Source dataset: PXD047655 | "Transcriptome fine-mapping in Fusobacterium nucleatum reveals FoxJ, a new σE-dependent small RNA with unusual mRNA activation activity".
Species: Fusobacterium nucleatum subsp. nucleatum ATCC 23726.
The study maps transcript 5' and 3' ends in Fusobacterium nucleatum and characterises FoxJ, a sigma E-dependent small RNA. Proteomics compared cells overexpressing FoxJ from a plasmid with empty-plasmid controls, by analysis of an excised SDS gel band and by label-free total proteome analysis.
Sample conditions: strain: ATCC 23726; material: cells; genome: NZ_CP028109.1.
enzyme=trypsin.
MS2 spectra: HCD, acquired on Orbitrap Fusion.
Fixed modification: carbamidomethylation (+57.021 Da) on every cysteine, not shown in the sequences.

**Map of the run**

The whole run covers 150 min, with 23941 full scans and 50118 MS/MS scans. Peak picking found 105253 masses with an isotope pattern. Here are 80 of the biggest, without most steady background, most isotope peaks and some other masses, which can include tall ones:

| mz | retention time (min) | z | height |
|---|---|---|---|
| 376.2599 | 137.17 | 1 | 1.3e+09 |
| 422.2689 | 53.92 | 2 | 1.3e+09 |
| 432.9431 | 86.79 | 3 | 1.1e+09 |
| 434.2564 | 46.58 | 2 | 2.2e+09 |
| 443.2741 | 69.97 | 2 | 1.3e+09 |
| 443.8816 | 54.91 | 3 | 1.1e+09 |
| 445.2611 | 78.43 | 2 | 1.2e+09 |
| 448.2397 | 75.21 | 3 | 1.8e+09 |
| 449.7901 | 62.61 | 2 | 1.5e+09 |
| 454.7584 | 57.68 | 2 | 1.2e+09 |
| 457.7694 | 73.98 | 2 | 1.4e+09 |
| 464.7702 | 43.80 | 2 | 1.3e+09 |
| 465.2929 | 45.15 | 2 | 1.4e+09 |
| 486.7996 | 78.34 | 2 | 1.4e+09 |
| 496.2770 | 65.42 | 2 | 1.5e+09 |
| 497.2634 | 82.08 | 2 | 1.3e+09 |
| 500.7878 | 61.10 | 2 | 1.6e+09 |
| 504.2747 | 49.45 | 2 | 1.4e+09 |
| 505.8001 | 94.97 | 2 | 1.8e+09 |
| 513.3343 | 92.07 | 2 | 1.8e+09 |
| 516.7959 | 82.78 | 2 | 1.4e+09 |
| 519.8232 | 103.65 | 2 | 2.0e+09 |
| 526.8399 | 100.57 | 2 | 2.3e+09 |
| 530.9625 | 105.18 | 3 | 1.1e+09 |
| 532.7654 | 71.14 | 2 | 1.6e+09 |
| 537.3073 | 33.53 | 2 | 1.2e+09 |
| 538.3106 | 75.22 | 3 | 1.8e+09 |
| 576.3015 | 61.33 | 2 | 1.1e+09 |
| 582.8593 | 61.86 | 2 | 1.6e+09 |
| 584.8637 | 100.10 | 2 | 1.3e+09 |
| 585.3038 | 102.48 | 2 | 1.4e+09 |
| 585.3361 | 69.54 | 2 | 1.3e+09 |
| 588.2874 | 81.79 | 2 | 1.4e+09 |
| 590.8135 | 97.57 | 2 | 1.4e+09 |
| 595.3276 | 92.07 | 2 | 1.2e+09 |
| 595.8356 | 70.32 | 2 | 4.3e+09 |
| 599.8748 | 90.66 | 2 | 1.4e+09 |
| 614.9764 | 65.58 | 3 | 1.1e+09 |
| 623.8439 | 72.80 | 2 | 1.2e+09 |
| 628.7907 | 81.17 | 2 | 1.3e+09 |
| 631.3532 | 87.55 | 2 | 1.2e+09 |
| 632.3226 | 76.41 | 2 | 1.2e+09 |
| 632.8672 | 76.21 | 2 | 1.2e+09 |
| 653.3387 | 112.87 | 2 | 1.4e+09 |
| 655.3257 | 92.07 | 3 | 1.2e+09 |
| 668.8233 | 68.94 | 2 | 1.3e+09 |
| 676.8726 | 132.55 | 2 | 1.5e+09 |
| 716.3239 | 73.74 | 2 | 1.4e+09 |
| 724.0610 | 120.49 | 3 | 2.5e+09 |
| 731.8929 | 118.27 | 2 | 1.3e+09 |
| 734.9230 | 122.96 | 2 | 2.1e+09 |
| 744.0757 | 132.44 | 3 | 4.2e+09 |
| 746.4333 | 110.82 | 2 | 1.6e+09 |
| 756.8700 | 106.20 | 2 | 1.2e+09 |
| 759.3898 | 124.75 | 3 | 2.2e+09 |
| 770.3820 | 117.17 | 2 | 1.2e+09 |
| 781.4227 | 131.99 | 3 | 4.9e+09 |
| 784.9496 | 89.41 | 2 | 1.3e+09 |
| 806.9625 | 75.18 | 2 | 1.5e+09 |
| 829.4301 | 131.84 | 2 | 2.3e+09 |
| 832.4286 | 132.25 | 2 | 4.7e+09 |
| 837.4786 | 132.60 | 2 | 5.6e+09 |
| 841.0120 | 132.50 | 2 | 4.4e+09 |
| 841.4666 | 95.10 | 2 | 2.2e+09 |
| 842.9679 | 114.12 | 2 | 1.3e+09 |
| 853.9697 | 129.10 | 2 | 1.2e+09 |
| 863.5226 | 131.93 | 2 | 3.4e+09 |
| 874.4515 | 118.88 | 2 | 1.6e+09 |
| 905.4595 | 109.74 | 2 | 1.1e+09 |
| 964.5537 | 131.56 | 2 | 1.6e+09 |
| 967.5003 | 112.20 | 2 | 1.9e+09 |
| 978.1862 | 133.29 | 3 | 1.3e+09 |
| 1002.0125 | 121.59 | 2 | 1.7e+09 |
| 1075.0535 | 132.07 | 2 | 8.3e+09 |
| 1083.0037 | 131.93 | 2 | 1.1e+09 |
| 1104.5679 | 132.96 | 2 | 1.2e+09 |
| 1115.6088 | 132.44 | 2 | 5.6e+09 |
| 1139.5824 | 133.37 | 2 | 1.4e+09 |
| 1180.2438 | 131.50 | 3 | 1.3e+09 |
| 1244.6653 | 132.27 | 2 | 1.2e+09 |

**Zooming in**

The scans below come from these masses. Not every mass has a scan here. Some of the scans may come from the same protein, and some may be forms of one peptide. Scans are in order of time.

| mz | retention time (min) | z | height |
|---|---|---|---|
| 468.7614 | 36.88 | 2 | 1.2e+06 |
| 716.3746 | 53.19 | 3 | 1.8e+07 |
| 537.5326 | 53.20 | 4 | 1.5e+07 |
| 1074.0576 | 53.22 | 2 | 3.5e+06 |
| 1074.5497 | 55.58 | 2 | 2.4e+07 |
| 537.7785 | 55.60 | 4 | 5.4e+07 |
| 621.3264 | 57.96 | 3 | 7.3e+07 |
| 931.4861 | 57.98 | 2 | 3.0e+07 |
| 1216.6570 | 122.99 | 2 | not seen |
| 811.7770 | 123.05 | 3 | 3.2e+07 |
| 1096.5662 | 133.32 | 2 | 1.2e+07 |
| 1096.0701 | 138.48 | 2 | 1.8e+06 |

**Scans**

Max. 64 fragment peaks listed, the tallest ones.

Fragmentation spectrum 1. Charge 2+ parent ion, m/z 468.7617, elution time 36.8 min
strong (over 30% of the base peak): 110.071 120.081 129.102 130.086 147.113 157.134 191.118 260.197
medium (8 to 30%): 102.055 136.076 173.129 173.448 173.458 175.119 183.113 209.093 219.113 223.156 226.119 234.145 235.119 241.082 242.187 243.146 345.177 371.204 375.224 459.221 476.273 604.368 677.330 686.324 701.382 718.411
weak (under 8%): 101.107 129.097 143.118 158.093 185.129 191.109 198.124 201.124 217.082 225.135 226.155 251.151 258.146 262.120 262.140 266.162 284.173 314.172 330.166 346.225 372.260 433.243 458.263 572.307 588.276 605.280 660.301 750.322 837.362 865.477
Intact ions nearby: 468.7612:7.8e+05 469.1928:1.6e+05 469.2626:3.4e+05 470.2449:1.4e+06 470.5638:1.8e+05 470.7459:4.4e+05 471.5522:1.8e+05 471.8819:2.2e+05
Identified fragments: 129.102 = y1-H2O; 120.081 = immonium F; 191.118 = a2; 147.113 = y1; 260.197 = y2; 130.086 = y1-NH3; 718.411 = y6; 476.273 = y4; 243.146 = internal NK; 459.221 = internal NKTD; 219.113 = b2; 604.368 = y5; 242.187 = y2-H2O; 677.330 = b6; 375.224 = y3; 345.177 = internal KTD; 701.382 = y6-NH3; 433.243 = y7^2; 262.120 = internal FN; 865.477 = y7; 101.107 = immonium K; 458.263 = y4-H2O; 330.166 = internal TDL; 660.301 = b6-NH3; 217.082 = internal TD
Possible identities:
1. AFNKTDLK, high, 99%

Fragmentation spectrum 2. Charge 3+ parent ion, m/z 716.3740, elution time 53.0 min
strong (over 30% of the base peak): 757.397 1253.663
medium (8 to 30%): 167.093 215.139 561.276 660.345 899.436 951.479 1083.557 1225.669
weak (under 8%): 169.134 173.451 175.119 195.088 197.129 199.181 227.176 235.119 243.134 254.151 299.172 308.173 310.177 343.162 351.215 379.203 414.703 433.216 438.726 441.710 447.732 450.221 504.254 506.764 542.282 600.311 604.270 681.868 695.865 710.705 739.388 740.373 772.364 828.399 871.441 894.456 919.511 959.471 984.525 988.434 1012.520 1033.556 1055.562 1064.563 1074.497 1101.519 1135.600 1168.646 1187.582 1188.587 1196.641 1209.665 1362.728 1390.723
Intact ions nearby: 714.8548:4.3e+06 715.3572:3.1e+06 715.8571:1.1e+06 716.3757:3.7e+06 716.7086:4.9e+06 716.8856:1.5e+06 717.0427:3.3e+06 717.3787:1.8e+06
Identified fragments: 757.397 = y8; 1253.663 = b13; 899.436 = b9; 561.276 = y6; 951.479 = y10; 1083.557 = b11; 660.345 = y7; 1225.669 = a13; 167.093 = internal GH-CO; 1196.641 = b12; 1168.646 = a12; 379.203 = y8^2; 1012.520 = b10; 740.373 = y8-NH3; 1064.563 = y11; 1135.600 = y12; 894.456 = y9; 1055.562 = a11; 871.441 = a9; 1390.723 = b14; 984.525 = a10; 438.726 = y9-H2O^2; 169.134 = internal PV-CO; 828.399 = b8; 175.119 = y1; 739.388 = y8-H2O; 450.221 = b9^2; 197.129 = internal PV; 195.088 = internal GH; 695.865 = b14^2; 447.732 = y9^2; 1362.728 = a14; 506.764 = b10^2; 433.216 = y4; 710.705 = prec-NH3^3; 600.311 = b5; 235.119 = internal HP; 308.173 = internal LGH; 299.172 = internal GGAI; 542.282 = b11^2; 414.703 = b8^2; 504.254 = y5; 254.151 = internal PVG; 441.710 = b9-NH3^2
Possible identities:
1. ERTNVNGGAIALGHPVGASGNR, high, 98%

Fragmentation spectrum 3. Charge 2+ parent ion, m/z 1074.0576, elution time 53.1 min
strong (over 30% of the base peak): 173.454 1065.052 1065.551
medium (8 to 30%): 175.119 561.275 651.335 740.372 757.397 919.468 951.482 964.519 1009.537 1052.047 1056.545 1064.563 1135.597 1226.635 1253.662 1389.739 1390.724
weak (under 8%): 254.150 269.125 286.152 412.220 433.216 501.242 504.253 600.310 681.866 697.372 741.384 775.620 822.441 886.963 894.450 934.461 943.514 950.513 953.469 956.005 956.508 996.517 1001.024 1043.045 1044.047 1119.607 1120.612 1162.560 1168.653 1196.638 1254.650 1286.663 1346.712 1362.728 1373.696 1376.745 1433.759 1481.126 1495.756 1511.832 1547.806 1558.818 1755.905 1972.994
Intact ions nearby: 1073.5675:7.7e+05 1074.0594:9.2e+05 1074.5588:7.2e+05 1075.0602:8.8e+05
Same neutral mass as scan 2, at another charge and at about the same time. The peaks in common include that scan's y4, y5, y6, y8, y9, y10, y11 and y12.
Identified fragments: 1065.551 = prec-NH3^2; 1065.052 = prec-H2O^2; 757.397 = y8; 1390.724 = b14; 1009.537 = y21^2; 175.119 = y1; 740.372 = y8-NH3; 1253.662 = b13; 561.275 = y6; 1135.597 = y12; 951.482 = y10; 1064.563 = y11; 1376.745 = y15; 1362.728 = a14; 1001.024 = y21-NH3^2; 1433.759 = y16; 433.216 = y4; 1547.806 = y17; 501.242 = b4; 600.310 = b5; 1196.638 = b12; 822.441 = b17^2; 1373.696 = b14-NH3; 286.152 = b2; 1972.994 = b21; 269.125 = b2-NH3; 1168.653 = a12; 412.220 = internal PVGAS; 894.450 = y9; 254.150 = internal PVG; 504.253 = y5
Possible identities:
1. ERTNVNGGAIALGHPVGASGNR, high, 99%

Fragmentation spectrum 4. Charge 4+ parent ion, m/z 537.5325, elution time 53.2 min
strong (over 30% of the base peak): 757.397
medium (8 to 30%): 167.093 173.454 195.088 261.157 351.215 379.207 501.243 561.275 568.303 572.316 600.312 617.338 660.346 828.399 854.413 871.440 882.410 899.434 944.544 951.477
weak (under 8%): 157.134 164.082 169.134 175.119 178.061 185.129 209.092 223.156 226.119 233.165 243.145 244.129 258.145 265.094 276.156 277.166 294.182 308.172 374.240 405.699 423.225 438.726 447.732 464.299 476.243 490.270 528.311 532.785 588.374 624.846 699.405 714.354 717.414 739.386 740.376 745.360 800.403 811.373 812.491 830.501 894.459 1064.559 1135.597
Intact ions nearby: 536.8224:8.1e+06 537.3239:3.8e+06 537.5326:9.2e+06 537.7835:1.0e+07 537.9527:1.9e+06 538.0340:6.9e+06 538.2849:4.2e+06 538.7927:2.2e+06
Same neutral mass as scan 3, at another charge and at about the same time. Shared peaks include scan 3's b5, y1, y6, y8, y9, y10, y11 and y12.
Identified fragments: 757.397 = y8; 568.303 = y12^2; 561.275 = y6; 899.434 = b9; 501.243 = b4; 882.410 = b9-NH3; 379.207 = internal ALGH; 871.440 = a9; 828.399 = b8; 572.316 = a5; 600.312 = b5; 195.088 = internal GH; 951.477 = y10; 167.093 = internal GH-CO; 660.346 = y7; 811.373 = b8-NH3; 308.172 = internal LGH; 157.134 = internal AI-CO; 624.846 = y13^2; 476.243 = y10^2; 532.785 = y11^2; 447.732 = y9^2; 714.354 = b6; 185.129 = internal AI; 740.376 = y8-NH3; 894.459 = y9; 1135.597 = y12; 438.726 = y9-H2O^2; 1064.559 = y11; 405.699 = b8-H2O^2; 739.386 = y8-H2O; 800.403 = a8; 175.119 = y1
Possible identities:
1. ERTNVNGGAIALGHPVGASGNR, high, 99%
Further peaks fit a co-eluting peptide: KNIETLINK, charge 2, m/z 536.82; its peaks: 243.145 = b2; 261.157 = y2; 374.240 = y3; 588.374 = y5; 699.405 = b6; 717.414 = y6; 812.491 = b7; 830.501 = y7; 944.544 = y8

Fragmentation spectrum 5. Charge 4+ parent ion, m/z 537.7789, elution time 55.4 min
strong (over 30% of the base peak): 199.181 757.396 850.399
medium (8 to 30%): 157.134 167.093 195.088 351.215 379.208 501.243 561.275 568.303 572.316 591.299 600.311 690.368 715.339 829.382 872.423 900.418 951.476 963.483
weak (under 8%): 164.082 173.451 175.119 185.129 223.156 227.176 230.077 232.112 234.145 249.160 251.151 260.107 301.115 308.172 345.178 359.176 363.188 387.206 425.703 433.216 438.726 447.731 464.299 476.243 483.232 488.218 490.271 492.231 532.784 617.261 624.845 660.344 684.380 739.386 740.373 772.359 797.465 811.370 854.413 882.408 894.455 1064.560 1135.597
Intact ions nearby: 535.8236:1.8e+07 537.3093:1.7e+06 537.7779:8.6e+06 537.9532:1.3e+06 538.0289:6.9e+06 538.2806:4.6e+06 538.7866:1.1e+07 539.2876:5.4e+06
Against scan 4, this peptide measures about 0.99 Da heavier. The peaks in common include that scan's y9^2, y10, y10^2, y11, y11^2, y12, y12^2 and y13^2. Shifted by that mass: scan 4's b6 to 715.339, b8 to 829.382, b9 to 900.418.
Identified fragments: 757.396 = y8; 501.243 = b4; 900.418 = b9; 568.303 = y12^2; 561.275 = y6; 829.382 = b8; 872.423 = a9; 715.339 = b6; 572.316 = a5; 379.208 = internal ALGH; 951.476 = y10; 600.311 = b5; 195.088 = internal GH; 167.093 = internal GH-CO; 157.134 = internal AI-CO; 660.344 = y7; 308.172 = internal LGH; 532.784 = y11^2; 882.408 = b9-H2O; 624.845 = y13^2; 185.129 = internal AI; 811.370 = b8-H2O; 740.373 = y8-NH3; 447.731 = y9^2; 230.077 = internal N[Deamidated]GG; 438.726 = y9-H2O^2; 476.243 = y10^2; 894.455 = y9; 1064.560 = y11; 739.386 = y8-H2O; 772.359 = b7; 483.232 = b4-H2O; 433.216 = y4; 175.119 = y1; 1135.597 = y12; 301.115 = internal N[Deamidated]GGA
Possible identities:
1. ERTNVN[Deamidated]GGAIALGHPVGASGNR, high, 99%

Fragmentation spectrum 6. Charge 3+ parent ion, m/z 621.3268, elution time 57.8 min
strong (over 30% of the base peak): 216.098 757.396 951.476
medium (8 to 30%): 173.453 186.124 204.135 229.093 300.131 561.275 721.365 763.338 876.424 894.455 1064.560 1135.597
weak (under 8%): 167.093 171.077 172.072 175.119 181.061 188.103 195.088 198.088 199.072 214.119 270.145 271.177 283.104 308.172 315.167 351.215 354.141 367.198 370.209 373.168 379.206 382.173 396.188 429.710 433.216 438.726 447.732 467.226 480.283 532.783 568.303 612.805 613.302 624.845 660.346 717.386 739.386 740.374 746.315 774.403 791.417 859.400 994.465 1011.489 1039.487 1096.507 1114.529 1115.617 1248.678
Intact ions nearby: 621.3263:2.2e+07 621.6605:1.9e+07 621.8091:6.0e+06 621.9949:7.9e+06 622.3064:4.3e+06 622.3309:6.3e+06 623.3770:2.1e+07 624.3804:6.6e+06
Against scan 2, this peptide measures about 285.14 Da lighter. The peaks in common include scan 2's y6, y7, y8, y9, y9^2, y10, y11 and y12. Moved by the same mass: that scan's b5 to 315.167 (b3 here).
Identified fragments: 757.396 = y8; 216.098 = b2; 951.476 = y10; 1135.597 = y12; 1064.560 = y11; 561.275 = y6; 300.131 = internal NGGA; 186.124 = internal NV-CO; 894.455 = y9; 229.093 = internal NGG; 660.346 = y7; 568.303 = y12^2; 199.072 = b2-NH3; 379.206 = internal ALGH; 172.072 = internal NG; 740.374 = y8-NH3; 717.386 = y16^2; 188.103 = a2; 315.167 = b3; 438.726 = y9-H2O^2; 447.732 = y9^2; 175.119 = y1; 774.403 = y17^2; 214.119 = internal NV; 1248.678 = y13; 167.093 = internal GH-CO; 532.783 = y11^2; 198.088 = b2-H2O; 195.088 = internal GH; 308.172 = internal LGH; 433.216 = y4; 624.845 = y13^2; 739.386 = y8-H2O
Possible identities:
1. TNVNGGAIALGHPVGASGNR, high, 99%
Further peaks fit a co-eluting peptide: QSERFDLYGK, charge 2, m/z 621.81; its peaks: 204.135 = y2; 367.198 = y3; 480.283 = y4; 763.338 = b6; 876.424 = b7; 1039.487 = b8; 1096.507 = b9

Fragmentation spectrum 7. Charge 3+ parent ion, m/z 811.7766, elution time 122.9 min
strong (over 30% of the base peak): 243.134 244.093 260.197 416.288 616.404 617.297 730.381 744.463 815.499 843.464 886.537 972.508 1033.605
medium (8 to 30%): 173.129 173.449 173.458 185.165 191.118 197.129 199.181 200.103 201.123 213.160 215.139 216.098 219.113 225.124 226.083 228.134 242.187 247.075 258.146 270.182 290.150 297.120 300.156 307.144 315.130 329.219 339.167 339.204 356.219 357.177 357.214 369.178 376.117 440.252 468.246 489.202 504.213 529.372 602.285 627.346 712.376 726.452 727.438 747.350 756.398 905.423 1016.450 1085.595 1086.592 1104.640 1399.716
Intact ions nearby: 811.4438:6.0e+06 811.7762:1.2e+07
Identified fragments: 886.537 = y9; 815.499 = y8; 1033.605 = y10; 616.404 = y6; 730.381 = b6; 416.288 = y4; 972.508 = b8; 244.093 = internal NE; 260.197 = y2; 243.134 = internal EL; 617.297 = b5; 744.463 = y7; 843.464 = b7; 489.202 = internal DMEL; 357.214 = b3; 727.438 = y7-NH3; 529.372 = y5; 191.118 = internal AF-CO; 376.117 = internal DME; 315.130 = internal NEA; 215.139 = internal EL-CO; 219.113 = internal AF; 1104.640 = y11; 228.134 = internal LN; 357.177 = b6-NH3^2; 201.123 = internal SL; 216.098 = internal QS; 258.146 = internal SLG; 226.083 = internal NE-H2O; 242.187 = b2; 290.150 = internal AFA; 726.452 = y7-H2O; 339.204 = b3-H2O; 297.120 = internal NEA-H2O; 1086.592 = b9+i; 1085.595 = b9; 270.182 = internal LGV; 356.219 = internal ELI; 213.160 = internal VI; 329.219 = a3; 225.124 = internal EL-H2O; 247.075 = internal DM; 200.103 = internal AQ; 185.165 = internal VI-CO; 504.213 = internal KDME; 1399.716 = b12; 173.129 = internal SL-CO; 712.376 = b6-H2O
Possible identities:
1. LKDMELIELNEAFAAQSLGVIK via the M+1 peak, fairly high, 90%

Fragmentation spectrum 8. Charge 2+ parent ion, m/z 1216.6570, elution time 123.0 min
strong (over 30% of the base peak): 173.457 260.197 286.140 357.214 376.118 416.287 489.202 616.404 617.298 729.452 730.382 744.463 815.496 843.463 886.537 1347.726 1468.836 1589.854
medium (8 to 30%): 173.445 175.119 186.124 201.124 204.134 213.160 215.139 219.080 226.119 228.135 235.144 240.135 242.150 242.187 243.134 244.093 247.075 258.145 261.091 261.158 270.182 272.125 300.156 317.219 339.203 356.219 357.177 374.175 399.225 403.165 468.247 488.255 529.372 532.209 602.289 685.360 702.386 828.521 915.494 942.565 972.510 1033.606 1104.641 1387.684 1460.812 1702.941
Identified fragments: 376.118 = internal DME; 416.287 = y4; 730.382 = b6; 617.298 = b5; 489.202 = internal DMEL; 616.404 = y6; 260.197 = y2; 1347.726 = y13; 357.214 = b3; 843.463 = b7; 886.537 = y9; 1589.854 = y15; 744.463 = y7; 815.496 = y8; 242.187 = b2; 243.134 = internal EL; 1033.606 = y10; 258.145 = internal SLG; 702.386 = a6; 1104.641 = y11; 247.075 = internal DM; 1460.812 = y14; 529.372 = y5; 339.203 = b3-H2O; 356.219 = internal ELI; 972.510 = b8; 1702.941 = y16; 374.175 = internal MEL; 244.093 = internal NE; 228.135 = internal LN; 219.080 = internal DM-CO; 261.091 = internal ME; 213.160 = internal VI; 215.139 = internal EL-CO; 201.124 = internal SL; 270.182 = internal LGV; 240.135 = internal SLG-H2O; 357.177 = internal ELN; 488.255 = b4
Possible identities:
1. LKDMELIELNEAFAAQSLGVIK, high, 99%

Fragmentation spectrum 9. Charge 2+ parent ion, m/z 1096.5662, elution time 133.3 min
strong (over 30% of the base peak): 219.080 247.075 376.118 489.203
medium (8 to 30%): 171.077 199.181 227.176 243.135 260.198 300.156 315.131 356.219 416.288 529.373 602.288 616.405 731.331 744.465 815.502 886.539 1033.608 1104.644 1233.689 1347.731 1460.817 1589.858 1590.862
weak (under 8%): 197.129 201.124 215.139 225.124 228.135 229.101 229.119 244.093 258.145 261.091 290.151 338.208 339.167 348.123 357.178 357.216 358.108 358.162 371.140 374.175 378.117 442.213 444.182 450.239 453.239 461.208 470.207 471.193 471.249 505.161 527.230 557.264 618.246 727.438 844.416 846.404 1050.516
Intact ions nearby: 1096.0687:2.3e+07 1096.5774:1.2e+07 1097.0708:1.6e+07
Identified fragments: 376.118 = b3; 247.075 = b2; 489.203 = b4; 219.080 = a2; 416.288 = y4; 886.539 = y9; 616.405 = y6; 243.135 = internal EL; 1033.608 = y10; 815.502 = y8; 1104.644 = y11; 260.198 = y2; 1347.731 = y13; 529.373 = y5; 744.465 = y7; 731.331 = b6; 602.288 = b5; 227.176 = internal LI; 199.181 = internal LI-CO; 1590.862 = y15+i; 356.219 = internal ELI; 1460.817 = y14; 1233.689 = y12; 315.131 = internal NEA; 1589.858 = y15; 374.175 = internal MEL; 261.091 = internal ME; 215.139 = internal EL-CO; 244.093 = internal NE; 357.216 = internal SLGV; 461.208 = a4; 357.178 = internal ELN; 727.438 = y7-NH3; 348.123 = a3; 338.208 = internal ELI-H2O; 258.145 = internal SLG; 358.108 = b3-H2O; 225.124 = internal EL-H2O; 471.193 = b4-H2O; 339.167 = internal ELN-H2O; 228.135 = internal LN; 201.124 = internal SL; 844.416 = b7; 290.151 = internal AFA
Possible identities:
1. DMELIELNEAFAAQSLGVIK via the M+1 peak, fairly high, 90%

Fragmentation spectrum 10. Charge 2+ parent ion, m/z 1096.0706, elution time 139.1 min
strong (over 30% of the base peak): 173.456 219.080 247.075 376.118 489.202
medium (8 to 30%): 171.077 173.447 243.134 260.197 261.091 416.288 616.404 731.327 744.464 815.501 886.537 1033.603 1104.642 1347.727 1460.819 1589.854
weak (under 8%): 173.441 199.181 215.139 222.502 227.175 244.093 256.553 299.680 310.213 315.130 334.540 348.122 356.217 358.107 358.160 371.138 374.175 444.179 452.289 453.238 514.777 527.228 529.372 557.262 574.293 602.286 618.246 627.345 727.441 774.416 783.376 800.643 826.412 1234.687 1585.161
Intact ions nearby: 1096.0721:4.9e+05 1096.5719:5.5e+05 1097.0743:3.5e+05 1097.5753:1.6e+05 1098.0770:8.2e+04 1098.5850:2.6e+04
Compared with scan 8, the neutral mass is about 241.17 Da lighter. Recurring here: that scan's y7, y8, y9, y10, y11, y13, y14 and y15. Moved by the same mass: that scan's b4 to 247.075 (b2 here), b5 to 376.118 (b3 here), b6 to 489.202 (b4 here), b7 to 602.286 (b5 here), b8 to 731.327 (b6 here).
Identified fragments: 376.118 = b3; 489.202 = b4; 247.075 = b2; 219.080 = a2; 416.288 = y4; 616.404 = y6; 886.537 = y9; 1104.642 = y11; 815.501 = y8; 243.134 = internal EL; 1347.727 = y13; 260.197 = y2; 1033.603 = y10; 1589.854 = y15; 1460.819 = y14; 731.327 = b6; 261.091 = internal ME; 744.464 = y7; 529.372 = y5; 602.286 = b5; 356.217 = internal ELI; 215.139 = internal EL-CO; 244.093 = internal NE; 315.130 = internal NEA; 199.181 = internal LI-CO; 374.175 = internal MEL; 358.107 = b3-H2O; 727.441 = y7-NH3; 574.293 = a5; 348.122 = a3; 227.175 = internal LI
Possible identities:
1. DMELIELNEAFAAQSLGVIK, high, 99%

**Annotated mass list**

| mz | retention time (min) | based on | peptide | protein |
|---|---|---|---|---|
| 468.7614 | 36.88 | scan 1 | AFNKTDLK | atoB |
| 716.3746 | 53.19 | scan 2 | ERTNVNGGAIALGHPVGASGNR | atoB |
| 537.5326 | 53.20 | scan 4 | ERTNVNGGAIALGHPVGASGNR | atoB |
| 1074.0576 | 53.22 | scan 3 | ERTNVNGGAIALGHPVGASGNR | atoB |
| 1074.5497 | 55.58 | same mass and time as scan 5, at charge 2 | ERTNVN[Deamidated]GGAIALGHPVGASGNR | atoB |
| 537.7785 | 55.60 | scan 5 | ERTNVN[Deamidated]GGAIALGHPVGASGNR | atoB |
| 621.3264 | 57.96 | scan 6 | TNVNGGAIALGHPVGASGNR | atoB |
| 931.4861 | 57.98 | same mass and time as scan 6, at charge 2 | TNVNGGAIALGHPVGASGNR | atoB |
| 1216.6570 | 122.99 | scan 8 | LKDMELIELNEAFAAQSLGVIK | atoB |
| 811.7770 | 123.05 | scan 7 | LKDMELIELNEAFAAQSLGVIK via the M+1 peak | atoB |
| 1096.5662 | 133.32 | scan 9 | DMELIELNEAFAAQSLGVIK via the M+1 peak | atoB |
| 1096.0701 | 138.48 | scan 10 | DMELIELNEAFAAQSLGVIK | atoB |

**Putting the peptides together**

- Scans 1, 2, 3, 4, 5, 6, 7, 8, 9 and 10: 5 peptides of Acetyl-CoA C-acetyltransferase (atoB, D5RE94). These scans cover residues 300-329 and 344-365 of its 402 residues.